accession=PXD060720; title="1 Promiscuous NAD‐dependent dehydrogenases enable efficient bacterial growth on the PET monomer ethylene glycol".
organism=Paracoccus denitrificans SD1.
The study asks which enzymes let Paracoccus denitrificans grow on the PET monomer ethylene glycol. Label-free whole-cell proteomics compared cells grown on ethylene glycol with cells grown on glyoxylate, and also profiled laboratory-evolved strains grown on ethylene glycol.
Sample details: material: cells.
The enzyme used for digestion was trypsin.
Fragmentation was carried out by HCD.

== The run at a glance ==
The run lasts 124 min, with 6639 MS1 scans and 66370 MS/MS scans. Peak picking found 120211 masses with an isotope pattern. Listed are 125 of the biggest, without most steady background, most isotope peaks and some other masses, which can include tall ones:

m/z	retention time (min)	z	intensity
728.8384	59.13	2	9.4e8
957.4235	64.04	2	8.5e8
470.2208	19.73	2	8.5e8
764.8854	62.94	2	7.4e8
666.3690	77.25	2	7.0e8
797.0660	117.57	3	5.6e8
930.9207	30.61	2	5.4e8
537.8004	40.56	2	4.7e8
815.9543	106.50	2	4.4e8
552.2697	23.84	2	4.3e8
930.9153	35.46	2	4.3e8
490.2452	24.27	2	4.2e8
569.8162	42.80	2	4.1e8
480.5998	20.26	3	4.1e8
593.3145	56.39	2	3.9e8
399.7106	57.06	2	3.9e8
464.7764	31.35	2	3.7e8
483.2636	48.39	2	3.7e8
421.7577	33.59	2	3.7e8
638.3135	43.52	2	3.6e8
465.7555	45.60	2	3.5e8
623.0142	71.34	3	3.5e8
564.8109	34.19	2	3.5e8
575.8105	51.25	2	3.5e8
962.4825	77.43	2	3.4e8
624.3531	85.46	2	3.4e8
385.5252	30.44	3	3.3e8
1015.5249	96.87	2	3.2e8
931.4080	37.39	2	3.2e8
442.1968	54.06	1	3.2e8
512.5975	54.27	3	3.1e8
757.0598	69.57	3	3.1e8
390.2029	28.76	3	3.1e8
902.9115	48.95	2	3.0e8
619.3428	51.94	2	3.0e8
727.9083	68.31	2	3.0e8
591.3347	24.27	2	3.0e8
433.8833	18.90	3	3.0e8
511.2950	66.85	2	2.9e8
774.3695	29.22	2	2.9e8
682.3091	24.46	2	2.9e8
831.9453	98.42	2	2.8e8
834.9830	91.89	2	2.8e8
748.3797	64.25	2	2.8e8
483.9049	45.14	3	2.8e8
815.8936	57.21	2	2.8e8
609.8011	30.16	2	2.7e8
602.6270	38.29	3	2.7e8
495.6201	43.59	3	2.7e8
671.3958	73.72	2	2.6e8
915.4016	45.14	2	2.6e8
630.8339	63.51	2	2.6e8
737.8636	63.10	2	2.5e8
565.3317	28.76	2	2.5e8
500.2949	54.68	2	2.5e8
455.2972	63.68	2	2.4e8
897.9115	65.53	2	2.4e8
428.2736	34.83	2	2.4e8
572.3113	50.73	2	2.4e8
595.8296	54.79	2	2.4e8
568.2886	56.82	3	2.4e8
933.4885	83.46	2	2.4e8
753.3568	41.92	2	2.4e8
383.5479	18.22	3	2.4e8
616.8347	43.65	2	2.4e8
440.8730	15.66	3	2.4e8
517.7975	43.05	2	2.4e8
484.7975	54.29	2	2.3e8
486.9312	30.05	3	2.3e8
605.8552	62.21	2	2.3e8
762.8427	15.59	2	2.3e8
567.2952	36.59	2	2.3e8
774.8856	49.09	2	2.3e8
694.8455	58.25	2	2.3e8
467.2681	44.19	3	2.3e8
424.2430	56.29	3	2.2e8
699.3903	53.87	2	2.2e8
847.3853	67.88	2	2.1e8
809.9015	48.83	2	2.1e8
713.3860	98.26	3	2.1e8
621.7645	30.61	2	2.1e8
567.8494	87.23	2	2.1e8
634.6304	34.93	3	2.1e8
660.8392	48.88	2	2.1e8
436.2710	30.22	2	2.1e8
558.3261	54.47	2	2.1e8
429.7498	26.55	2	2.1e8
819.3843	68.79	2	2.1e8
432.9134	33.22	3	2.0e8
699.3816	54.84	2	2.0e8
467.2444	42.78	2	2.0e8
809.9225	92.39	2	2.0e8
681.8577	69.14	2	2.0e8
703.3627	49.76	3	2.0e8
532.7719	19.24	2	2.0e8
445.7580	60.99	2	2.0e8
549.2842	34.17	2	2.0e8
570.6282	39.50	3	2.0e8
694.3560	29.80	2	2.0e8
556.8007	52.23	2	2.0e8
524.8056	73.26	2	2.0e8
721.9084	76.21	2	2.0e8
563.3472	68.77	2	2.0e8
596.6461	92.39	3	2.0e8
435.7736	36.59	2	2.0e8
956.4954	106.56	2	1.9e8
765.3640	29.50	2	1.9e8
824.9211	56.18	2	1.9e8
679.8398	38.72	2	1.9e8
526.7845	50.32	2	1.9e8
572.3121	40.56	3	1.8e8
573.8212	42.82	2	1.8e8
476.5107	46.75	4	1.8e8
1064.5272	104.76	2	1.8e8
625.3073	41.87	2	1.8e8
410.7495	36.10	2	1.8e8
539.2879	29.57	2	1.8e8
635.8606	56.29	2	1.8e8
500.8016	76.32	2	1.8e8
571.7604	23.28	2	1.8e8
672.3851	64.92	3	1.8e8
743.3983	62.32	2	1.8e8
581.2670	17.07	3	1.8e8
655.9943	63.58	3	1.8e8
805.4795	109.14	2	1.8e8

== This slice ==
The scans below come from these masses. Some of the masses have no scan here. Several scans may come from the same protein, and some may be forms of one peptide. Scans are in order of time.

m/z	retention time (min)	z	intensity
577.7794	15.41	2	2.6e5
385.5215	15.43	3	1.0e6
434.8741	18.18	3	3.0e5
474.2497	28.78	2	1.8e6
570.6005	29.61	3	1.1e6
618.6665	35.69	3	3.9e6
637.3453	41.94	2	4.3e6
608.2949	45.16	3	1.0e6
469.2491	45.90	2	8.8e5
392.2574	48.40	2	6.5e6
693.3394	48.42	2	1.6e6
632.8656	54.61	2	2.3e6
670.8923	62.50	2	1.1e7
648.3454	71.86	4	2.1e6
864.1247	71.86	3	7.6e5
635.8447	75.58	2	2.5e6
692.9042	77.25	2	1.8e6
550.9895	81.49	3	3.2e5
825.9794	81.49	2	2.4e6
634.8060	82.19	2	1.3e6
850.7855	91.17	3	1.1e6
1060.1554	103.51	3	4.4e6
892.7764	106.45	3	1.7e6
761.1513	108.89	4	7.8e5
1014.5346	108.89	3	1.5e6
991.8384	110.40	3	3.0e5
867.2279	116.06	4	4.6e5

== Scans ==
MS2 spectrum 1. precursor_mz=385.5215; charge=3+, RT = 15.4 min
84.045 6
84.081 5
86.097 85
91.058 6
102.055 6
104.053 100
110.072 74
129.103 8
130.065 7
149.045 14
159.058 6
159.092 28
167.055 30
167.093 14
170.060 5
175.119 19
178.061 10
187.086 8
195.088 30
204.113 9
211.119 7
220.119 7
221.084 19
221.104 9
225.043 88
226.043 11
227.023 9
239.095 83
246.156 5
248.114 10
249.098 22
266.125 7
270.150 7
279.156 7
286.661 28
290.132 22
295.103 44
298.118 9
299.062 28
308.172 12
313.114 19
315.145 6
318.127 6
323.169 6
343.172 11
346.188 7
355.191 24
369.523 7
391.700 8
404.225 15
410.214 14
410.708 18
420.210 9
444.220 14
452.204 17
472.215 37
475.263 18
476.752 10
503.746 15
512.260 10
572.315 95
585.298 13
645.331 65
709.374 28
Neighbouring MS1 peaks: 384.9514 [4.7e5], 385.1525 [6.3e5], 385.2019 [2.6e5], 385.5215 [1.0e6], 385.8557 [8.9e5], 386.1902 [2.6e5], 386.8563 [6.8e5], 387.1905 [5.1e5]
What it could be:
  MWQHPATQR (prob. 99%)
Source protein: Coenzyme A biosynthesis bifunctional protein CoaBC (coaBC, A1B934)
Assigned peaks:
175.119,y1
404.225,y3
475.263,y4
572.315,y5
286.661,y5++
709.374,y6
355.191,y6++
512.260,y8++
318.127,b2
346.188,y6-H2O++
410.214,y7-H2O++
410.708,y7-NH3++
503.746,y8-NH3++
290.132,a2
452.204,WQH internal
84.045,immonium Q-NH3
104.053,immonium M
110.072,immonium H
159.092,immonium W

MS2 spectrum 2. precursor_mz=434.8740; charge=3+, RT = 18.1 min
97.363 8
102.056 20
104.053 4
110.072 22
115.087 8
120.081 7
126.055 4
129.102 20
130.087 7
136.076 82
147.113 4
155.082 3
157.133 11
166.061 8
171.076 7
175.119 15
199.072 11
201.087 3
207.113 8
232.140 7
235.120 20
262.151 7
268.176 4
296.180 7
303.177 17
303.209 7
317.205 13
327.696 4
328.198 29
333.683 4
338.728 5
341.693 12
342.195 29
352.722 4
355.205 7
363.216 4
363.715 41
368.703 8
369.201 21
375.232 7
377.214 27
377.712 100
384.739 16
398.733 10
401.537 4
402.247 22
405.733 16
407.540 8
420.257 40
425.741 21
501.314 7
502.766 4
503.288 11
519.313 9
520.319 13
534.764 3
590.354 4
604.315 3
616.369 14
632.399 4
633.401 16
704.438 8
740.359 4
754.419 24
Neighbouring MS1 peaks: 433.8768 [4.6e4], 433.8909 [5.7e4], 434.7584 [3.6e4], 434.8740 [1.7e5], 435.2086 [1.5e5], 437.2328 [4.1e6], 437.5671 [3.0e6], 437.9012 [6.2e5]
What it could be:
  ESEM(+15.99)GHIQLSR (prob. 99%)
Source protein: Coenzyme A biosynthesis bifunctional protein CoaBC (coaBC, A1B934)
Assigned peaks:
175.119,y1
262.151,y2
375.232,y3
503.288,y4
616.369,y5
405.733,y7++
368.703,y6-NH3++
534.764,y9-H2O++
199.072,b2-H2O
102.056,a1
104.053,immonium M
110.072,immonium H

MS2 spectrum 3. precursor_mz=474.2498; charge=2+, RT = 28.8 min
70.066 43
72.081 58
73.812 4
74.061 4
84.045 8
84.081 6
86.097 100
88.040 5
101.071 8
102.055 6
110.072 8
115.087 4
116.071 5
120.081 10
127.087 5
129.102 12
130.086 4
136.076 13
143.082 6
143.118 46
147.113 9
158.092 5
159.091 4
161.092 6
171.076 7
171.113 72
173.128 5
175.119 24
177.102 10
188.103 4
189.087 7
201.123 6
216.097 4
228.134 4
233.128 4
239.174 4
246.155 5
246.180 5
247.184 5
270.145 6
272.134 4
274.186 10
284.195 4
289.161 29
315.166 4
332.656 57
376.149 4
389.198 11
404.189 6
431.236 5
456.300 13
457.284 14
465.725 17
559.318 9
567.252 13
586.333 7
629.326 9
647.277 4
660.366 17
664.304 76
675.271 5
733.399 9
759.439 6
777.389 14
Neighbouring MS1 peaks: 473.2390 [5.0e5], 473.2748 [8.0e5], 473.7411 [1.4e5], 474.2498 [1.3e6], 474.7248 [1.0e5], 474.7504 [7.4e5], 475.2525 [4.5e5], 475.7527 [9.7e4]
What it could be:
  AVLPYDNR (prob. 99%)
Source protein: Glucose-6-phosphate isomerase (pgi, A1B3E8)
Assigned peaks:
175.119,y1
289.161,y2
404.189,y3
567.252,y4
664.304,y5
332.656,y5++
777.389,y6
389.198,y6++
171.113,b2
284.195,b3
158.092,y1-NH3
272.134,y2-NH3
647.277,y5-NH3
143.118,a2
376.149,PYD internal
70.066,immonium P
72.081,immonium V
86.097,immonium L/I
88.040,immonium D
136.076,immonium Y

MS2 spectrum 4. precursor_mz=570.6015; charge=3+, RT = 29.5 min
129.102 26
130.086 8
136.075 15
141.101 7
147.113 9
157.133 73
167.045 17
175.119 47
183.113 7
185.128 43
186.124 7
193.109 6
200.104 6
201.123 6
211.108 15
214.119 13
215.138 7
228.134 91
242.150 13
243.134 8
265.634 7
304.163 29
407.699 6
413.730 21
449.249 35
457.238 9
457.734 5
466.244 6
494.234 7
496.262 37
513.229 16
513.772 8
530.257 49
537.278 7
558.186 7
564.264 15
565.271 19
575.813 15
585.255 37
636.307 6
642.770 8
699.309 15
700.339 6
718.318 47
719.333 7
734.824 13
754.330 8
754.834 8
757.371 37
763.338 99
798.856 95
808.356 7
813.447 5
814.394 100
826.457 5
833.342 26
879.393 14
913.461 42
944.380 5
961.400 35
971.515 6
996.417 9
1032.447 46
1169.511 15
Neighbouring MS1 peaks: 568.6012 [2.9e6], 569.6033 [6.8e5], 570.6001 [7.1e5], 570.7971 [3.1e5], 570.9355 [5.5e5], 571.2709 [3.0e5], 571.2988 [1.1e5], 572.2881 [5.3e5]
What it could be:
  IAGALDHAQDGMPEER (prob. 99%)
Source protein: Coenzyme A biosynthesis bifunctional protein CoaBC (coaBC, A1B934)
Assigned peaks:
175.119,y1
304.163,y2
530.257,y4
265.634,y4++
718.318,y6
833.342,y7
961.400,y8
1032.447,y9
1169.511,y10
585.255,y10++
642.770,y11++
699.309,y12++
734.824,y13++
763.338,y14++
798.856,y15++
185.128,b2
242.150,b3
513.229,y4-NH3
944.380,y8-NH3
754.330,y14-H2O++
754.834,y14-NH3++
157.133,a2
200.104,AQ internal

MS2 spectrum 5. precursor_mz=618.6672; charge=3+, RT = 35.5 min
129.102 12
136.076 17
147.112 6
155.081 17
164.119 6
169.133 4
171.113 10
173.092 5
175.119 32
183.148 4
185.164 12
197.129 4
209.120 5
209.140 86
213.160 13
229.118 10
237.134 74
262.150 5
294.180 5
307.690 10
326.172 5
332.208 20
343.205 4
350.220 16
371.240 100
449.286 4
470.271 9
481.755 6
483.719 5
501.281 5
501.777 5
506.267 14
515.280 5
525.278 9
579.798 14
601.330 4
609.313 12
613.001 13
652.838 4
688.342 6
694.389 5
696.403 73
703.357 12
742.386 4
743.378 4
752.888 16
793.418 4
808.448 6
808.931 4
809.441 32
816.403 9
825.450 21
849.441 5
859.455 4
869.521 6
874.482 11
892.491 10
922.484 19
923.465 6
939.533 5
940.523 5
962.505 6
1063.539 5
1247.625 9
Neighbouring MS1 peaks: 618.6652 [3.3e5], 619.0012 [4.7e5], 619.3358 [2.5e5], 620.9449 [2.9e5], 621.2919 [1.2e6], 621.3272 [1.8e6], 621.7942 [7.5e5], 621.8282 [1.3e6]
What it could be:
  HVIVTSGPTHEPIDPVR (prob. 99%)
Source protein: Coenzyme A biosynthesis bifunctional protein CoaBC (coaBC, A1B934)
Assigned peaks:
175.119,y1
371.240,y3
696.403,y6
825.450,y7
962.505,y8
481.755,y8++
1063.539,y9
609.313,y11++
652.838,y12++
703.357,y13++
752.888,y14++
809.441,y15++
237.134,b2
350.220,b3
449.286,b4
694.389,b7
892.491,b9
515.280,b10++
579.798,b11++
742.386,b14++
332.208,b3-H2O
874.482,b9-H2O
506.267,b10-H2O++
209.140,a2
613.001,precursor-NH3+++
155.081,GP internal
169.133,PV-CO internal
185.164,VI-CO internal
197.129,PV internal
213.160,VI internal
229.118,ID internal
326.172,PID internal

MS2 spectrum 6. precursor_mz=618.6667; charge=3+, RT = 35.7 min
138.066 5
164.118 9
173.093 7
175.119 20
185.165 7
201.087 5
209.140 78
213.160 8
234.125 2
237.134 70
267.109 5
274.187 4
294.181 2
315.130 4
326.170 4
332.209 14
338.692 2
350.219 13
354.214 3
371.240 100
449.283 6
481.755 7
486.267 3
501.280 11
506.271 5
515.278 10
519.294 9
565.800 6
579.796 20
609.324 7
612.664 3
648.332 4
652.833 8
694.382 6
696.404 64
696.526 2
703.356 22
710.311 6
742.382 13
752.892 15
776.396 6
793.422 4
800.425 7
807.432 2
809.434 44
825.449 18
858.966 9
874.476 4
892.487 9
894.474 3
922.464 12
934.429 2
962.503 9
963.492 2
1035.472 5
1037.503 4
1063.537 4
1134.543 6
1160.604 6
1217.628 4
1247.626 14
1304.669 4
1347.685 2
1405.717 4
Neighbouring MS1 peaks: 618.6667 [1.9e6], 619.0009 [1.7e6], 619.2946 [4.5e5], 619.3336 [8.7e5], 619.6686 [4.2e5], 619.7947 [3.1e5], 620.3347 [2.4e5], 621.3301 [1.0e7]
The same precursor as scan 5 and at about the same time. Shared peaks include scan 5's y6, y7, y8, y8++, y12++, y13++, y14++ and y15++.
What it could be:
  HVIVTSGPTHEPIDPVR (prob. 99%)
Source protein: Coenzyme A biosynthesis bifunctional protein CoaBC (coaBC, A1B934)
Assigned peaks:
175.119,y1
274.187,y2
371.240,y3
486.267,y4
696.404,y6
825.449,y7
962.503,y8
481.755,y8++
1160.604,y10
1217.628,y11
1304.669,y12
652.833,y12++
1405.717,y13
703.356,y13++
752.892,y14++
809.434,y15++
858.966,y16++
237.134,b2
350.219,b3
449.283,b4
694.382,b7
892.487,b9
515.278,b10++
579.796,b11++
742.382,b14++
354.214,y3-NH3
807.432,y7-H2O
800.425,y15-H2O++
332.209,b3-H2O
338.692,b7-H2O++
874.476,b9-H2O
506.271,b10-H2O++
209.140,a2
612.664,precursor-H2O+++
185.165,VI-CO internal
213.160,VI internal
267.109,HE internal
326.170,PID internal

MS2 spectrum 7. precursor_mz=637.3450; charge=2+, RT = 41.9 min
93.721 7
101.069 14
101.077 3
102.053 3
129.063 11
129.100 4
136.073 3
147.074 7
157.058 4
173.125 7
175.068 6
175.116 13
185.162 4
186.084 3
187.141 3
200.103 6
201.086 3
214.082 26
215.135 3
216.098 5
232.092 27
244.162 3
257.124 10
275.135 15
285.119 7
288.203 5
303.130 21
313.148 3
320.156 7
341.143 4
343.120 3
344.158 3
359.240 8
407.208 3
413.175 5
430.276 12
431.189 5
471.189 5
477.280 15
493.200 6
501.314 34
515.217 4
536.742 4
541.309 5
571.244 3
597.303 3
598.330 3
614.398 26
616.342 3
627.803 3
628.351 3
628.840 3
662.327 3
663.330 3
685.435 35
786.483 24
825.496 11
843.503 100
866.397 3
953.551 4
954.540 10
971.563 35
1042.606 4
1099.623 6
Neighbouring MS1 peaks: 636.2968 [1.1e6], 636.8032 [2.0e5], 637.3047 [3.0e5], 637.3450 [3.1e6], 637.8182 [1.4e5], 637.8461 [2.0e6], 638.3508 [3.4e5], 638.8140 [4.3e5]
What it could be:
  SSGAQGTAIAAALR (prob. 99%)
Source protein: Coenzyme A biosynthesis bifunctional protein CoaBC (coaBC, A1B934)
Assigned peaks:
175.116,y1
288.203,y2
359.240,y3
430.276,y4
501.314,y5
614.398,y6
685.435,y7
786.483,y8
843.503,y9
971.563,y10
1042.606,y11
1099.623,y12
232.092,b3
303.130,b4
431.189,b5
825.496,y9-H2O
953.551,y10-H2O
954.540,y10-NH3
477.280,y10-H2O++
541.309,y12-H2O++
157.058,b2-H2O
214.082,b3-H2O
285.119,b4-H2O
413.175,b5-H2O
571.244,b7-H2O
147.074,a2
275.135,a4
200.103,AQ internal
216.098,SGA internal
257.124,GAQ internal
344.158,SGAQ internal
101.069,immonium Q

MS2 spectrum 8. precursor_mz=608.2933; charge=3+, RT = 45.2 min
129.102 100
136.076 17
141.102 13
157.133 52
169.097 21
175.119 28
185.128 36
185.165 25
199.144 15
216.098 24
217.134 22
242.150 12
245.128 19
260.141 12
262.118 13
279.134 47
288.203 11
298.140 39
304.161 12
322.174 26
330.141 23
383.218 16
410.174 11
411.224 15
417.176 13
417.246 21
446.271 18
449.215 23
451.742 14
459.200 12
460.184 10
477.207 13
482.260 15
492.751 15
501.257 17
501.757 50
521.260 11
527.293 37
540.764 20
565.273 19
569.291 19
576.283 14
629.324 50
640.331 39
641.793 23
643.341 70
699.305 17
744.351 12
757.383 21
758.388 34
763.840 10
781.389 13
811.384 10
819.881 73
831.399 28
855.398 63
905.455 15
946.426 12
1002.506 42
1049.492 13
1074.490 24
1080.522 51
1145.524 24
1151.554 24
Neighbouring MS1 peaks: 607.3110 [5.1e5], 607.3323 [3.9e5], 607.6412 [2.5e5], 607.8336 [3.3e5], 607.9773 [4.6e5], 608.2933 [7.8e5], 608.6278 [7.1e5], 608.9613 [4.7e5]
Relative to scan 4, the neutral mass is about 113.08 Da heavier. The peaks in common include scan 4's b2 and b3. Moved by the same mass, divided by the ion's charge: scan 4's y1 to 288.203 (y2 here), y2 to 417.246 (y3 here), y4 to 643.341 (y5 here), y4++ to 322.174 (y5++ here), y6 to 831.399 (y7 here).
What it could be:
  IAGALDHAQDGMPEERI (prob. 99%)
Source protein: Coenzyme A biosynthesis bifunctional protein CoaBC (coaBC, A1B934)
Assigned peaks:
288.203,y2
417.246,y3
643.341,y5
322.174,y5++
831.399,y7
946.426,y8
1074.490,y9
1145.524,y10
641.793,y11++
699.305,y12++
819.881,y15++
855.398,y16++
185.128,b2
242.150,b3
1049.492,b11
157.133,a2

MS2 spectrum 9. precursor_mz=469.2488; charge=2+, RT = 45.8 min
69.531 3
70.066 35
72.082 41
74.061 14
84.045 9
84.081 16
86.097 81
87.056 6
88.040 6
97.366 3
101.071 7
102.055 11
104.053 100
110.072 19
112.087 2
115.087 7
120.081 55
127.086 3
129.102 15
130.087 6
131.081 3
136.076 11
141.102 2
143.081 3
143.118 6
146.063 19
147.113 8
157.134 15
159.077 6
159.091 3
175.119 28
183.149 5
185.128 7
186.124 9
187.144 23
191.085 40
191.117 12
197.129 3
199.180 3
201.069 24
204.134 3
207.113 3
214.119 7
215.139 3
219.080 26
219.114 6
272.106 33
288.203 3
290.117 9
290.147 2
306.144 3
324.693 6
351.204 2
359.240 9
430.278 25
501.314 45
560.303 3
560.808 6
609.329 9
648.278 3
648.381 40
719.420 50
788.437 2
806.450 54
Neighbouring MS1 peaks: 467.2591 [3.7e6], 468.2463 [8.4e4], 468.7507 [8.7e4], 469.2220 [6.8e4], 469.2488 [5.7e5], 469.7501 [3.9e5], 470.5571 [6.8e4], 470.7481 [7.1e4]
What it could be:
  MSAFAAAIR (prob. 99%)
Source protein: Glucose-6-phosphate isomerase (pgi, A1B3E8)
Assigned peaks:
175.119,y1
288.203,y2
359.240,y3
430.278,y4
501.314,y5
648.381,y6
324.693,y6++
719.420,y7
806.450,y8
219.080,b2
290.117,b3
788.437,y8-H2O
201.069,b2-H2O
272.106,b3-H2O
191.085,a2
115.087,AA-CO internal
131.081,SA-CO internal
143.081,AA internal
157.134,AI-CO internal
159.077,SA internal
185.128,AI internal
191.117,AF-CO internal
214.119,AAA internal
219.114,AF internal
306.144,SAF internal
86.097,immonium L/I
104.053,immonium M
112.087,immonium R-NH3
120.081,immonium F

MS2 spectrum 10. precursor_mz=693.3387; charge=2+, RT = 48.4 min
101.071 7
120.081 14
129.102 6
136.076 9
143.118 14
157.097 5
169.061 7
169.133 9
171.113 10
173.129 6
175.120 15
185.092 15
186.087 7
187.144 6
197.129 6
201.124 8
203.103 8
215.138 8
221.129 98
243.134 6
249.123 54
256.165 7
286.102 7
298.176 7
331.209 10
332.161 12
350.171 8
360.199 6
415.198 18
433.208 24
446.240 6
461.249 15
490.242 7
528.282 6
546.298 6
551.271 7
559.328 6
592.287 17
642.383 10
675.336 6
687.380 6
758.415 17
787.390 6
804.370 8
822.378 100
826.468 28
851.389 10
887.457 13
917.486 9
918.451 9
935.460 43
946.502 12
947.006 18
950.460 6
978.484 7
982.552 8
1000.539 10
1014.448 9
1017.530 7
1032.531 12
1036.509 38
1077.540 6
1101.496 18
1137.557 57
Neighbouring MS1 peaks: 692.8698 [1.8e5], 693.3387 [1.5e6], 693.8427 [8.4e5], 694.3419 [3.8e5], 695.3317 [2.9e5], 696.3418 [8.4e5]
What it could be:
  TFTTIETMTNAR (prob. 99%)
Source protein: Glucose-6-phosphate isomerase (pgi, A1B3E8)
Assigned peaks:
175.120,y1
360.199,y3
461.249,y4
592.287,y5
822.378,y7
935.460,y8
1036.509,y9
1137.557,y10
249.123,b2
350.171,b3
804.370,y7-H2O
332.161,b3-H2O
433.208,b4-H2O
546.298,b5-H2O
675.336,b6-H2O
221.129,a2
185.092,TT-H2O internal
187.144,TI-CO internal
197.129,TI-H2O internal
203.103,TT internal
215.138,TI internal
243.134,IE internal
120.081,immonium F
Likely also present: ANPDRPAQGAVIEAQLDVGR [z=3] - b2 186.087, y3 331.209, y4 446.240, y6 687.380, y7 758.415, y8 887.457, y9 1000.539, b11 1077.540

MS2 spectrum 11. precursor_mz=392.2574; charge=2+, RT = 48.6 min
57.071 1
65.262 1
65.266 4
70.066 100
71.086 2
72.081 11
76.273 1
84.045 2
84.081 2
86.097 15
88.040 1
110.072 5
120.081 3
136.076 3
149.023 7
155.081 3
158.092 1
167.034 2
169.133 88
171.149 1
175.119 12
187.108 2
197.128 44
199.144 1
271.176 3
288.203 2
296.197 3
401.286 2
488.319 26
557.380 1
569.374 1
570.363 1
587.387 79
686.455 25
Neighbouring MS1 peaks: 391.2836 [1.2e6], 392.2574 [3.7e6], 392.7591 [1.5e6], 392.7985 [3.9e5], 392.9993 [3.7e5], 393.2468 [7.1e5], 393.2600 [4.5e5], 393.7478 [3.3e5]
What it could be:
  PVVSLLR (prob. 90%)
  VVPVLTR (prob. 5%)
Different peptides fit this precursor.
Source protein: Aminopeptidase N (Pden_4053, A1B9C5)
Assigned peaks (top candidate):
175.119,y1
288.203,y2
401.286,y3
488.319,y4
587.387,y5
686.455,y6
197.128,b2
296.197,b3
158.092,y1-NH3
271.176,y2-NH3
569.374,y5-H2O
570.363,y5-NH3
169.133,a2
171.149,VV-CO internal
187.108,VS internal
199.144,VV internal
70.066,immonium P
72.081,immonium V
86.097,immonium L/I

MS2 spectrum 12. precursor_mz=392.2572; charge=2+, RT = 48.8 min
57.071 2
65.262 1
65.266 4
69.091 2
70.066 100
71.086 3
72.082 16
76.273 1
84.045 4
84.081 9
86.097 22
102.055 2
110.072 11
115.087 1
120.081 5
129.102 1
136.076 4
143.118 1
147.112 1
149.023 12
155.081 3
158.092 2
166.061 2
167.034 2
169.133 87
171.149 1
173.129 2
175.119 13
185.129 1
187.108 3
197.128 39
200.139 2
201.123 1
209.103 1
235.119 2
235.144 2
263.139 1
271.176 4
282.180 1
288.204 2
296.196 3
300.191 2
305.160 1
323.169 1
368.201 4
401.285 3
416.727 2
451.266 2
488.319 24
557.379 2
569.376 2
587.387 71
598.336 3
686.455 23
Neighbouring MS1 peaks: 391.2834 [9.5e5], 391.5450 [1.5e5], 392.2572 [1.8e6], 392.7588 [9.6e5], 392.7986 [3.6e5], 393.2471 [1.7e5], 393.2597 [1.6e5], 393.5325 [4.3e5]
Same precursor as scan 11 and at about the same time. Shared peaks include scan 11's b2, b3, y1, y2, y3, y4, y5 and y6.
What it could be:
  PVVSLLR (prob. 90%)
Source protein: Aminopeptidase N (Pden_4053, A1B9C5)
Assigned peaks:
175.119,y1
288.204,y2
401.285,y3
488.319,y4
587.387,y5
686.455,y6
197.128,b2
296.196,b3
158.092,y1-NH3
271.176,y2-NH3
569.376,y5-H2O
169.133,a2
173.129,SL-CO internal
187.108,VS internal
201.123,SL internal
282.180,VSL-H2O internal
300.191,VSL internal
70.066,immonium P
72.082,immonium V
86.097,immonium L/I

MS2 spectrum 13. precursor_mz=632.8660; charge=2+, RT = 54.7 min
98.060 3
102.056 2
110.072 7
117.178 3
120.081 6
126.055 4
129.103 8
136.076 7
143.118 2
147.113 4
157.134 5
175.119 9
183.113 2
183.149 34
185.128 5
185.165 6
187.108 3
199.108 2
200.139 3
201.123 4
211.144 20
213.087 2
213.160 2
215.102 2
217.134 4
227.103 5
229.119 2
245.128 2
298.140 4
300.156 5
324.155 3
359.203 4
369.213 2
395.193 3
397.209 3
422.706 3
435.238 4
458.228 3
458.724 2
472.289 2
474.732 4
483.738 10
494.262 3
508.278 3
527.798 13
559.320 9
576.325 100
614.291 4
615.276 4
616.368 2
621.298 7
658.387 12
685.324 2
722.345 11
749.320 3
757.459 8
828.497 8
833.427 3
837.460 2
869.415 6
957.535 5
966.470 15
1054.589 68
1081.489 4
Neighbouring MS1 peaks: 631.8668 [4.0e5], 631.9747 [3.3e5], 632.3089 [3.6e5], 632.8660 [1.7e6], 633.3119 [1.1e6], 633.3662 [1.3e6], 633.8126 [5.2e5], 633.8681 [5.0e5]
What it could be:
  LPPEAVVSLPSR (prob. 99%)
Source protein: Coenzyme A biosynthesis bifunctional protein CoaBC (coaBC, A1B934)
Assigned peaks:
175.119,y1
359.203,y3
472.289,y4
559.320,y5
658.387,y6
757.459,y7
828.497,y8
957.535,y9
1054.589,y10
527.798,y10++
576.325,y11++
211.144,b2
508.278,b5
183.149,a2
183.113,SL-H2O internal
187.108,VS internal
199.108,PE-CO internal
201.123,SL internal
227.103,PE internal
298.140,PEA internal
300.156,EAV internal
324.155,PPE internal
395.193,PPEA internal
397.209,PEAV internal
494.262,PPEAV internal
102.056,immonium E

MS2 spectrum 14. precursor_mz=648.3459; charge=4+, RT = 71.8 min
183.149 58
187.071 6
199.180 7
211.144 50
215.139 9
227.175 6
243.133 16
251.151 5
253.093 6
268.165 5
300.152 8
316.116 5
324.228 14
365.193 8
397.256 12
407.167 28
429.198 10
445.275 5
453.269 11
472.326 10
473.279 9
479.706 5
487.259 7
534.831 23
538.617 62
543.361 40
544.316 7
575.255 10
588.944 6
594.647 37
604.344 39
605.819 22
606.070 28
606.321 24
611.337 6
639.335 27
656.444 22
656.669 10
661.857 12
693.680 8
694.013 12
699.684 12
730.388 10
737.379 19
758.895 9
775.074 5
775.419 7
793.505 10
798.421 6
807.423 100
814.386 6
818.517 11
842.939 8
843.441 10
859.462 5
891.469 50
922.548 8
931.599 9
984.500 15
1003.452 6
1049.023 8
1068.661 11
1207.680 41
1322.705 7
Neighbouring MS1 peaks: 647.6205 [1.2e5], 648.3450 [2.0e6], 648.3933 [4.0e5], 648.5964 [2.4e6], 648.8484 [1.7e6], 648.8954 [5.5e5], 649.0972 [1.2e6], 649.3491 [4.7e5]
What it could be:
  VAPLLEGEPAPGHDPSTEHLAALIR (prob. 99%)
Source protein: Glucose-6-phosphate isomerase (pgi, A1B3E8)
Assigned peaks:
472.326,y4
543.361,y5
656.444,y6
793.505,y7
397.256,y7++
922.548,y8
1207.680,y11
604.344,y11++
1322.705,y12
661.857,y12++
730.388,y13++
487.259,y13+++
758.895,y14++
807.423,y15++
538.617,y15+++
842.939,y16++
891.469,y17++
594.647,y17+++
984.500,y19++
656.669,y19+++
1049.023,y20++
699.684,y20+++
737.379,y21+++
775.074,y22+++
605.819,y23++++
268.165,b3
798.421,y15-H2O++
183.149,PL-CO internal
187.071,EG internal
199.180,LL-CO internal
211.144,PL internal
215.139,LE-CO internal
227.175,LL internal
243.133,LE internal
251.151,HL internal
253.093,HD internal
316.116,EGE internal
324.228,PLL internal
407.167,PGHD internal
429.198,LEGE internal
453.269,PLLE internal
575.255,PAPGHD internal
639.335,PLLEGE internal
606.070,y23++++ isotope
606.321,y23++++ 2nd isotope
843.441,y16++ isotope

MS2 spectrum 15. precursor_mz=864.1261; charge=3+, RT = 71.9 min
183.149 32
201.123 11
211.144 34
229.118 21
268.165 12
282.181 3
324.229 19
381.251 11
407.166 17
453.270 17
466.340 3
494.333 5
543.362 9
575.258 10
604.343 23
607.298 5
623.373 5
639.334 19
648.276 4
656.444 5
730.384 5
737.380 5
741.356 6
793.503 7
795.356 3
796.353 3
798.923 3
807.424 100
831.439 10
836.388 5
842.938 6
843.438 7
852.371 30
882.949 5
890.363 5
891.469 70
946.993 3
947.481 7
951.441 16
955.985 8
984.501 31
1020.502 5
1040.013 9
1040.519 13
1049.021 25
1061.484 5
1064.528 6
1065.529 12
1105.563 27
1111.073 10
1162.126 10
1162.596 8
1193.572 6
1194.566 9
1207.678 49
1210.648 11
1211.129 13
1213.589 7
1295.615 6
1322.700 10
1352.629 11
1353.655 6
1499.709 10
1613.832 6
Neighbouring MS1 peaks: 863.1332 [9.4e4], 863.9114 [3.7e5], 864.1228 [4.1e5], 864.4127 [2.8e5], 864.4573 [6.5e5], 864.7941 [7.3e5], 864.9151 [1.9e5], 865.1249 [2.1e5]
The same neutral mass as scan 14, in a different charge state and at about the same time. Shared peaks include that scan's y11++, y12, y13++, y15++, y16++, y17++, y19++ and y20++.
What it could be:
  VAPLLEGEPAPGHDPSTEHLAALIR (prob. 99%)
Source protein: Glucose-6-phosphate isomerase (pgi, A1B3E8)
Assigned peaks:
543.362,y5
656.444,y6
793.503,y7
1207.678,y11
604.343,y11++
1322.700,y12
730.384,y13++
1613.832,y15
807.424,y15++
842.938,y16++
891.469,y17++
955.985,y18++
984.501,y19++
1049.021,y20++
1105.563,y21++
1210.648,y23++
268.165,b3
381.251,b4
494.333,b5
623.373,b6
453.270,y8-NH3++
882.949,y17-NH3++
946.993,y18-H2O++
947.481,y18-NH3++
1040.013,y20-H2O++
1040.519,y20-NH3++
466.340,a5
183.149,PL-CO internal
211.144,PL internal
282.181,APL internal
324.229,PLL internal
407.166,PGHD internal
575.258,PAPGHD internal
639.334,PLLEGE internal
843.438,y16++ isotope

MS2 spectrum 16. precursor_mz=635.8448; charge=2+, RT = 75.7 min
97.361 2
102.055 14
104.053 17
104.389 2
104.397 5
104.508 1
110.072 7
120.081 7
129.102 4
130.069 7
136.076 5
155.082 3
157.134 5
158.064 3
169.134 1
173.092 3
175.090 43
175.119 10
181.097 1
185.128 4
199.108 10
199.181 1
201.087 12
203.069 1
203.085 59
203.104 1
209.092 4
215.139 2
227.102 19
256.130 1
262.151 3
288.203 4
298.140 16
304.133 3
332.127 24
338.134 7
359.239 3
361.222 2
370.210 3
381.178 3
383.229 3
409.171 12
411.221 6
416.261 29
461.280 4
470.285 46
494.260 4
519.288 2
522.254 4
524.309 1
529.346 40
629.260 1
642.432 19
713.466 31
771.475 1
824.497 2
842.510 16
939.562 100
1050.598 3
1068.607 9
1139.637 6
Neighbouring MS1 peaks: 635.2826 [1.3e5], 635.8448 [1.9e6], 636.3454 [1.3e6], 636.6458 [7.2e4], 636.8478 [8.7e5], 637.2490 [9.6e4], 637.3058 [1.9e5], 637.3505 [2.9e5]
What it could be:
  MAEPEAILGAIR (prob. 99%)
Source protein: Coenzyme A biosynthesis bifunctional protein CoaBC (coaBC, A1B934)
Assigned peaks:
175.119,y1
288.203,y2
359.239,y3
416.261,y4
529.346,y5
642.432,y6
713.466,y7
842.510,y8
939.562,y9
470.285,y9++
1068.607,y10
1139.637,y11
203.085,b2
332.127,b3
629.260,b6
824.497,y8-H2O
461.280,y9-H2O++
1050.598,y10-H2O
175.090,a2
304.133,a3
157.134,AI-CO internal
173.092,AE-CO internal
185.128,AI internal
199.108,EP-CO internal
201.087,AE internal
209.092,EP-H2O internal
227.102,EP internal
298.140,AEP internal
411.221,PEAI internal
524.309,PEAIL internal
102.055,immonium E
104.053,immonium M

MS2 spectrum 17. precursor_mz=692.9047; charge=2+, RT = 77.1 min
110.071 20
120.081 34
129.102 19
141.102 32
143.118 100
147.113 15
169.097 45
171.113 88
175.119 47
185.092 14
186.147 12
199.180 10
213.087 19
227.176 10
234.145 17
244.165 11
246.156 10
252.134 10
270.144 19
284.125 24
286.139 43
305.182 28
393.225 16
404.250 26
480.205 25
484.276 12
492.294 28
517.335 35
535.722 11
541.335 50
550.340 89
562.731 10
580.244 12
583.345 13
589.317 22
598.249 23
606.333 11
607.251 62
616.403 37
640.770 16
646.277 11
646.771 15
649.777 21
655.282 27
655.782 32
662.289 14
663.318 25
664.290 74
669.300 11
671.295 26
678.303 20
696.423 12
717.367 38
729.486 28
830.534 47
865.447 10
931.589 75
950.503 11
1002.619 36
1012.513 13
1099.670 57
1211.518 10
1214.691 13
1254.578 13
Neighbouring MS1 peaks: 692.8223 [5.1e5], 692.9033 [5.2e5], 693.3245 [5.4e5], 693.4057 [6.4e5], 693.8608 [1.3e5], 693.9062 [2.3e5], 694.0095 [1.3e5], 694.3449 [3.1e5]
What it could be:
  GLDPATTLVIVASK (prob. 99%)
Source protein: Glucose-6-phosphate isomerase (pgi, A1B3E8)
Assigned peaks:
147.113,y1
234.145,y2
305.182,y3
404.250,y4
517.335,y5
616.403,y6
729.486,y7
830.534,y8
931.589,y9
1002.619,y10
1099.670,y11
550.340,y11++
1214.691,y12
171.113,b2
286.139,b3
129.102,y1-H2O
541.335,y11-H2O++
143.118,a2
141.102,PA-CO internal
169.097,PA internal
185.092,DP-CO internal
213.087,DP internal
252.134,PAT-H2O internal
270.144,PAT internal
284.125,DPA internal
484.276,PATTL internal
583.345,PATTLV internal

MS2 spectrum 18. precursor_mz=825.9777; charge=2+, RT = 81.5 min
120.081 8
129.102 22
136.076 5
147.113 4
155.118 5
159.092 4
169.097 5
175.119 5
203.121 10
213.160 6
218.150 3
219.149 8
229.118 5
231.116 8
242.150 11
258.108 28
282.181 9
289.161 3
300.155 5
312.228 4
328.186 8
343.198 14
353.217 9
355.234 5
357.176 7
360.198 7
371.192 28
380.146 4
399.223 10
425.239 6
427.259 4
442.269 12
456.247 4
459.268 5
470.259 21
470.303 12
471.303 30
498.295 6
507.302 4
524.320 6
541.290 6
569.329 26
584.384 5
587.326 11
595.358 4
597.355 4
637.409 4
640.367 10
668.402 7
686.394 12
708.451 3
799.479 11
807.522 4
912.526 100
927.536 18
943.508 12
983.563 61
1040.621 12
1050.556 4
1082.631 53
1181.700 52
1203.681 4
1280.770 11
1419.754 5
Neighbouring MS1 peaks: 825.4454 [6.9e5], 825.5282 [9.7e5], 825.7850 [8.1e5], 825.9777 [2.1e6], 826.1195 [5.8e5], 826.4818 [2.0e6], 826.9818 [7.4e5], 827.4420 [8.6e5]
What it could be:
  AADLVVVAPATANLLGR (prob. 90%)
Source protein: Coenzyme A biosynthesis bifunctional protein CoaBC (coaBC, A1B934)
Assigned peaks:
175.119,y1
912.526,y9
983.563,y10
1082.631,y11
1181.700,y12
1280.770,y13
258.108,b3
371.192,b4
470.259,b5
569.329,b6
668.402,b7
343.198,a4
442.269,a5
169.097,AP internal
213.160,LV internal
229.118,DL internal
300.155,ADL internal
312.228,LVV internal
328.186,DLV internal
399.223,ADLV internal

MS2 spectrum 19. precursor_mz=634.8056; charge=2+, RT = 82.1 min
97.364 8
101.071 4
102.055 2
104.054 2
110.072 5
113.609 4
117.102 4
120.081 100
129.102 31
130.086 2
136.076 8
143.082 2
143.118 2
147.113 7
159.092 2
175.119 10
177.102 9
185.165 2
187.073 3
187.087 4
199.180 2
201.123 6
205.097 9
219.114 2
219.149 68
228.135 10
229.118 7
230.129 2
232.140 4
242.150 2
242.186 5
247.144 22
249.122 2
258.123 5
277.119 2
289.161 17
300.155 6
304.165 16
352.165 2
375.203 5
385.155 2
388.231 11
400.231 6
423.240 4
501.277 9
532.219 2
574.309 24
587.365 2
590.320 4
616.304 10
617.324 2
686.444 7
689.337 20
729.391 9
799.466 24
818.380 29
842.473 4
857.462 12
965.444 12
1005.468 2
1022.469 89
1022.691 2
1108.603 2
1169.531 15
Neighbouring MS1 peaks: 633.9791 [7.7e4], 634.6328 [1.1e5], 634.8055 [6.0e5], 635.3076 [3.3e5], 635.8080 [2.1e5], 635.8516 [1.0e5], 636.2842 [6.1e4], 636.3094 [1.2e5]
What it could be:
  VFGFEDWVGGR (prob. 99%)
Source protein: Glucose-6-phosphate isomerase (pgi, A1B3E8)
Assigned peaks:
175.119,y1
232.140,y2
289.161,y3
388.231,y4
574.309,y5
689.337,y6
818.380,y7
965.444,y8
1022.469,y9
1169.531,y10
247.144,b2
304.165,b3
219.149,a2
177.102,FG-CO internal
205.097,FG internal
249.122,FE-CO internal
277.119,FE internal
352.165,FGF internal
102.055,immonium E
120.081,immonium F
159.092,immonium W

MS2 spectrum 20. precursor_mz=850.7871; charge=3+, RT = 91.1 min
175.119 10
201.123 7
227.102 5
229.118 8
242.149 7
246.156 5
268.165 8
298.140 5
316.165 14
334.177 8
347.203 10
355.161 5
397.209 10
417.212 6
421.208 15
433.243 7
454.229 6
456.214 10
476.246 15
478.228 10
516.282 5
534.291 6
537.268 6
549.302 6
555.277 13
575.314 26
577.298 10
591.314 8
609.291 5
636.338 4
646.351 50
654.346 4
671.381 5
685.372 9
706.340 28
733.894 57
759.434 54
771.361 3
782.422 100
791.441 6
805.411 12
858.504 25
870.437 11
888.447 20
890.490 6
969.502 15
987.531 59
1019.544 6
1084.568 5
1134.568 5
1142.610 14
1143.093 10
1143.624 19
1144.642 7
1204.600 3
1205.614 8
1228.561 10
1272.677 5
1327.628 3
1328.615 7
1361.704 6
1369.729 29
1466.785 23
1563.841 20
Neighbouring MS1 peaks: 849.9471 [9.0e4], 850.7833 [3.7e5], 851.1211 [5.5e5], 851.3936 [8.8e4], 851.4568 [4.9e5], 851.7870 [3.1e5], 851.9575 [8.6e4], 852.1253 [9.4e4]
What it could be:
  VSFVTGPAEVPPPEGVEVIAVETAR (prob. 99%)
Source protein: Coenzyme A biosynthesis bifunctional protein CoaBC (coaBC, A1B934)
Assigned peaks:
175.119,y1
246.156,y2
347.203,y3
476.246,y4
575.314,y5
646.351,y6
759.434,y7
858.504,y8
1272.677,y12
1369.729,y13
685.372,y13++
1466.785,y14
733.894,y14++
1563.841,y15
782.422,y15++
334.177,b3
433.243,b4
534.291,b5
591.314,b6
888.447,b9
1084.568,b11
316.165,b3-H2O
516.282,b5-H2O
870.437,b9-H2O
969.502,b10-H2O
201.123,VT internal
227.102,PE internal
229.118,EV internal
298.140,PAE internal
355.161,GPAE internal
397.209,PAEV internal
421.208,PPPE internal
478.228,PPPEG internal
577.298,PPPEGV internal
609.291,PPEGVE internal

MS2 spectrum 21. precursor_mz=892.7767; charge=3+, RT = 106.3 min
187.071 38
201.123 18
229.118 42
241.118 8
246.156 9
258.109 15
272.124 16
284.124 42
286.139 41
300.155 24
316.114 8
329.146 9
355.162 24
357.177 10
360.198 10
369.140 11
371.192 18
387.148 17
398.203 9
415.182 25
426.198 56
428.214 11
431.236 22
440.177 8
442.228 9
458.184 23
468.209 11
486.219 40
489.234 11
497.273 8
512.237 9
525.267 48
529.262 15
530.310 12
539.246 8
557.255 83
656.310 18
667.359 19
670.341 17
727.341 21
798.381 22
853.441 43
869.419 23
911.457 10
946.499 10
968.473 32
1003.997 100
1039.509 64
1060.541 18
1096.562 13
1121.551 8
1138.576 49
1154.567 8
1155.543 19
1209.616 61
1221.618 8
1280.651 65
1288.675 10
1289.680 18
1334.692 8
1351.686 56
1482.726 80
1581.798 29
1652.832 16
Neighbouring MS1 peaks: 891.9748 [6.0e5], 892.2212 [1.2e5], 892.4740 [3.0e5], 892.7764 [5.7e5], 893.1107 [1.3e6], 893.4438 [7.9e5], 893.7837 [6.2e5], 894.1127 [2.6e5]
What it could be:
  DAVEAALPADAAVMAAAVADWHVANAR (prob. 99%)
Source protein: Coenzyme A biosynthesis bifunctional protein CoaBC (coaBC, A1B934)
Assigned peaks:
246.156,y2
360.198,y3
431.236,y4
530.310,y5
667.359,y6
853.441,y7
968.473,y8
1039.509,y9
1138.576,y10
1209.616,y11
1280.651,y12
1351.686,y13
1482.726,y14
1581.798,y15
1652.832,y16
1003.997,y20++
1060.541,y21++
187.071,b2
286.139,b3
415.182,b4
486.219,b5
557.255,b6
670.341,b7
1121.551,y10-NH3
468.209,b5-H2O
539.246,b6-H2O
529.262,a6
201.123,VE-CO internal
229.118,VE internal
258.109,ADA internal
272.124,EAA internal
284.124,PAD internal
300.155,AVE internal
329.146,ADAA internal
355.162,PADA internal
357.177,DAAV internal
371.192,AVEA internal
426.198,PADAA internal
525.267,PADAAV internal

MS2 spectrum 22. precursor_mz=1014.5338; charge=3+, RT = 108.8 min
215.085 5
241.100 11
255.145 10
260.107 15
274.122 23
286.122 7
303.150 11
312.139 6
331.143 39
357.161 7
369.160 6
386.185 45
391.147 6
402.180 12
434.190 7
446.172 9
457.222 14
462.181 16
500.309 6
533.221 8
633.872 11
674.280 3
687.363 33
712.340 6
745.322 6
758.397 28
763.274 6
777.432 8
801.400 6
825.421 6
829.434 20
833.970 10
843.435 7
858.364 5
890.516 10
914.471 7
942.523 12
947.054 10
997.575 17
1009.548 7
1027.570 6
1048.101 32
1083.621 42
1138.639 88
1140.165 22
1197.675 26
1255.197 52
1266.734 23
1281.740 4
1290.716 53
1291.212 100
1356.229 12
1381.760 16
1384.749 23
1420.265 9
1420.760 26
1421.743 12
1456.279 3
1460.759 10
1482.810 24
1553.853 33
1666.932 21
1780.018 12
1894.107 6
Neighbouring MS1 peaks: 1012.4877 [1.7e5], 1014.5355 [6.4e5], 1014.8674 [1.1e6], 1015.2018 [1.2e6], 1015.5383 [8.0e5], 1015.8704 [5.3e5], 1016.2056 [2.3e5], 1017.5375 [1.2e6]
What it could be:
  MAAGMADDLATTLLLATDKPVLAAPAMNVR (prob. 99%)
Source protein: Coenzyme A biosynthesis bifunctional protein CoaBC (coaBC, A1B934)
Assigned peaks:
687.363,y6
758.397,y7
829.434,y8
942.523,y9
1138.639,y11
1266.734,y12
633.872,y12++
1381.760,y13
1482.810,y14
1553.853,y15
777.432,y15++
1666.932,y16
833.970,y16++
1780.018,y17
890.516,y17++
947.054,y18++
997.575,y19++
1048.101,y20++
1083.621,y21++
1140.165,y22++
1197.675,y23++
1255.197,y24++
1290.716,y25++
1356.229,y26++
1384.749,y27++
1420.265,y28++
274.122,b3
331.143,b4
462.181,b5
533.221,b6
763.274,b8
303.150,a4
434.190,a5
260.107,AGM internal
1291.212,y25++ isotope
1420.760,y28++ isotope

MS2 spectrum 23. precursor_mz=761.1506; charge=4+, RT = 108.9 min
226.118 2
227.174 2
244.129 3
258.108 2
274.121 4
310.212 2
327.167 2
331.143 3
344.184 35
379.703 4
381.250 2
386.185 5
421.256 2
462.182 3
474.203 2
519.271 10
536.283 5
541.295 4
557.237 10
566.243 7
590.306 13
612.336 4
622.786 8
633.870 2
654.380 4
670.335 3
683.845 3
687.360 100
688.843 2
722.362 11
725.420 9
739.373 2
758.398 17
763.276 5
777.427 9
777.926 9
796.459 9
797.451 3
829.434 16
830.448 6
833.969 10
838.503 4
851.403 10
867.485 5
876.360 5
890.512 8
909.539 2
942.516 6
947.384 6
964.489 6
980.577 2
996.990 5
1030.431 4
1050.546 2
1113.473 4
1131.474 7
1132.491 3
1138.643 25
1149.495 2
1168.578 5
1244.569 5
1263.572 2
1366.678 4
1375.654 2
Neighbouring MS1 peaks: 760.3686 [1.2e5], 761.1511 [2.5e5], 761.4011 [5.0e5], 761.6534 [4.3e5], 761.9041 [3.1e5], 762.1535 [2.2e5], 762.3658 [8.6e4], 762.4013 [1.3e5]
The same neutral mass as scan 22, at another charge and at about the same time. Recurring here: that scan's y7, y8, y9, y11, y12++, y15++, y16++ and y17++.
What it could be:
  MAAGMADDLATTLLLATDKPVLAAPAMNVR (prob. 99%)
Source protein: Coenzyme A biosynthesis bifunctional protein CoaBC (coaBC, A1B934)
Assigned peaks:
519.271,y4
590.306,y5
687.360,y6
344.184,y6++
758.398,y7
379.703,y7++
829.434,y8
942.516,y9
1138.643,y11
633.870,y12++
777.427,y15++
833.969,y16++
890.512,y17++
274.121,b3
331.143,b4
462.182,b5
763.276,b8
876.360,b9
1149.495,b12
1375.654,b14
1050.546,b21++
670.335,y6-NH3
1030.431,b11-H2O
1131.474,b12-H2O
1244.569,b13-H2O
227.174,LL internal
244.129,DK internal
310.212,PVL internal
381.250,PVLA internal
777.926,y15++ isotope

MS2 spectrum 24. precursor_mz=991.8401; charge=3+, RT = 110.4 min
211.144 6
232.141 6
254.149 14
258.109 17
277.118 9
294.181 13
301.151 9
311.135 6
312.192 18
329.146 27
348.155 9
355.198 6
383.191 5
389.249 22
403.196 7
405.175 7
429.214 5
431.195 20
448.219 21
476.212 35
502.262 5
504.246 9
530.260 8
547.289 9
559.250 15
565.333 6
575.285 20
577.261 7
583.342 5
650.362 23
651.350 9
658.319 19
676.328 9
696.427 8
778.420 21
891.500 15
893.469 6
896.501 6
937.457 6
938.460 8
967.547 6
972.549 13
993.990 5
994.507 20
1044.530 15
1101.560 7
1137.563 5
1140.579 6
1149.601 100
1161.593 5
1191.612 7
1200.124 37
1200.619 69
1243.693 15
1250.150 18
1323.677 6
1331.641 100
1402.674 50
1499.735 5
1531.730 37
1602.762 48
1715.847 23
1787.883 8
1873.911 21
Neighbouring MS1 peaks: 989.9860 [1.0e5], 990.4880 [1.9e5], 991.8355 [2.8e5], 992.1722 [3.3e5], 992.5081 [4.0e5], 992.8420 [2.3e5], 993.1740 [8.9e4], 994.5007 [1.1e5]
What it could be:
  AGAEFVTPLTLSALAEAPCHTELFDLTR (prob. 90%)
Source protein: Coenzyme A biosynthesis bifunctional protein CoaBC (coaBC, A1B934)
Assigned peaks:
389.249,y3
651.350,y5
893.469,y7
994.507,y8
1331.641,y11
1402.674,y12
1531.730,y13
1602.762,y14
1715.847,y15
1873.911,y17
937.457,y17++
993.990,y18++
1044.530,y19++
1149.601,y21++
1200.124,y22++
329.146,b4
476.212,b5
575.285,b6
676.328,b7
1140.579,y21-H2O++
1191.612,y22-NH3++
311.135,b4-H2O
658.319,b7-H2O
301.151,a4
448.219,a5
547.289,a6
211.144,PL internal
258.109,GAE internal
277.118,EF internal
294.181,TPL-H2O internal
312.192,TPL internal
348.155,AEF internal
405.175,GAEF internal
583.342,PLTLSA internal
1200.619,y22++ isotope

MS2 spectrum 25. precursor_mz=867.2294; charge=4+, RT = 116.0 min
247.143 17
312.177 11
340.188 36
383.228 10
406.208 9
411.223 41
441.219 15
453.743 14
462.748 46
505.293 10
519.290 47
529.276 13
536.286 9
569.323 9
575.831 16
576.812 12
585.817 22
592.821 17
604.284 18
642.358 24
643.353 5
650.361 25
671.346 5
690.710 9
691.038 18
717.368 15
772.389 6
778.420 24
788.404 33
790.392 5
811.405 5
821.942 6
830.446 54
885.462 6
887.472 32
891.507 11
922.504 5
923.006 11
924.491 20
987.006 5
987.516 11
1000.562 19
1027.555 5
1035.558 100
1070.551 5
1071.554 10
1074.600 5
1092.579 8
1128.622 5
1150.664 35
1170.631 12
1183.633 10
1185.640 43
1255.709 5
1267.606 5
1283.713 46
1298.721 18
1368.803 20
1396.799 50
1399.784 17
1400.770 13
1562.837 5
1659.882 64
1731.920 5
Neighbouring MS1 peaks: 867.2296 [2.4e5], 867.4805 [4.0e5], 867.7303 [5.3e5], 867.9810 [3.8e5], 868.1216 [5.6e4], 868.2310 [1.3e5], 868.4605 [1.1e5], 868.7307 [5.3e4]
What it could be:
  VFPGNRPSTTLLIPELAPYTLGQIVALYEHR (prob. 99%)
Source protein: Glucose-6-phosphate isomerase (pgi, A1B3E8)
Assigned peaks:
312.177,y2
441.219,y3
604.284,y4
717.368,y5
788.404,y6
887.472,y7
1000.562,y8
1128.622,y9
1185.640,y10
1298.721,y11
1399.784,y12
1562.837,y13
1659.882,y14
830.446,y14++
922.504,y16++
1035.558,y18++
690.710,y18+++
1255.709,y22++
247.143,b2
529.276,b10++
1170.631,b11
585.817,b11++
1283.713,b12
642.358,b12++
1396.799,b13
821.942,y14-NH3++
576.812,b11-H2O++
1368.803,a13
340.188,IPE internal
411.223,PELA internal
691.038,y18+++ isotope
923.006,y16++ isotope

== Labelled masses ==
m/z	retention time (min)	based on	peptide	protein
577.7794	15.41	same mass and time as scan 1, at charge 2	MWQHPATQR	coaBC
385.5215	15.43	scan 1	MWQHPATQR	coaBC
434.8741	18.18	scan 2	ESEM(+15.99)GHIQLSR	coaBC
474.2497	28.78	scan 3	AVLPYDNR	pgi
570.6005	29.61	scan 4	IAGALDHAQDGMPEER	coaBC
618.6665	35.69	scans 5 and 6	HVIVTSGPTHEPIDPVR	coaBC
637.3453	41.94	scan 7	SSGAQGTAIAAALR	coaBC
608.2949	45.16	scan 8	IAGALDHAQDGMPEERI	coaBC
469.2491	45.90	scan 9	MSAFAAAIR	pgi
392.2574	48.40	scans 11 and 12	PVVSLLR	Aminopeptidase N (A1B9C5)
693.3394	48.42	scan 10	TFTTIETMTNAR	pgi
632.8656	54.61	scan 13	LPPEAVVSLPSR	coaBC
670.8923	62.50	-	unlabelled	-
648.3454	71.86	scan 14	VAPLLEGEPAPGHDPSTEHLAALIR	pgi
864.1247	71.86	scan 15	VAPLLEGEPAPGHDPSTEHLAALIR	pgi
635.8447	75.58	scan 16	MAEPEAILGAIR	coaBC
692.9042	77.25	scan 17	GLDPATTLVIVASK	pgi
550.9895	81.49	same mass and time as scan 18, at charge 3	AADLVVVAPATANLLGR	coaBC
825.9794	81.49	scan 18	AADLVVVAPATANLLGR	coaBC
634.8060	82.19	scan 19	VFGFEDWVGGR	pgi
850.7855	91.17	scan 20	VSFVTGPAEVPPPEGVEVIAVETAR	coaBC
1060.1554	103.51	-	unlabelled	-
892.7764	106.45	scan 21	DAVEAALPADAAVMAAAVADWHVANAR	coaBC
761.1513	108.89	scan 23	MAAGMADDLATTLLLATDKPVLAAPAMNVR	coaBC
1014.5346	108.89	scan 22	MAAGMADDLATTLLLATDKPVLAAPAMNVR	coaBC
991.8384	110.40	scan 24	AGAEFVTPLTLSALAEAPCHTELFDLTR	coaBC
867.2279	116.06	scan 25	VFPGNRPSTTLLIPELAPYTLGQIVALYEHR	pgi

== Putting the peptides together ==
- Scans 1, 2, 4, 5, 6, 7, 8, 13, 16, 18, 20, 21, 22, 23 and 24: 13 peptides of Coenzyme A biosynthesis bifunctional protein CoaBC (coaBC, A1B934). These scans cover residues 52-146, 176-187, 198-209, 215-231, 237-250, 256-280, 284-310 and 420-436 of its 436 residues.
- Scans 3, 9, 10, 14, 15, 17, 19 and 25: 7 peptides of Glucose-6-phosphate isomerase (pgi, A1B3E8). These scans cover residues 115-123, 182-207, 244-254, 318-325, 447-477 and 505-529 of its 533 residues.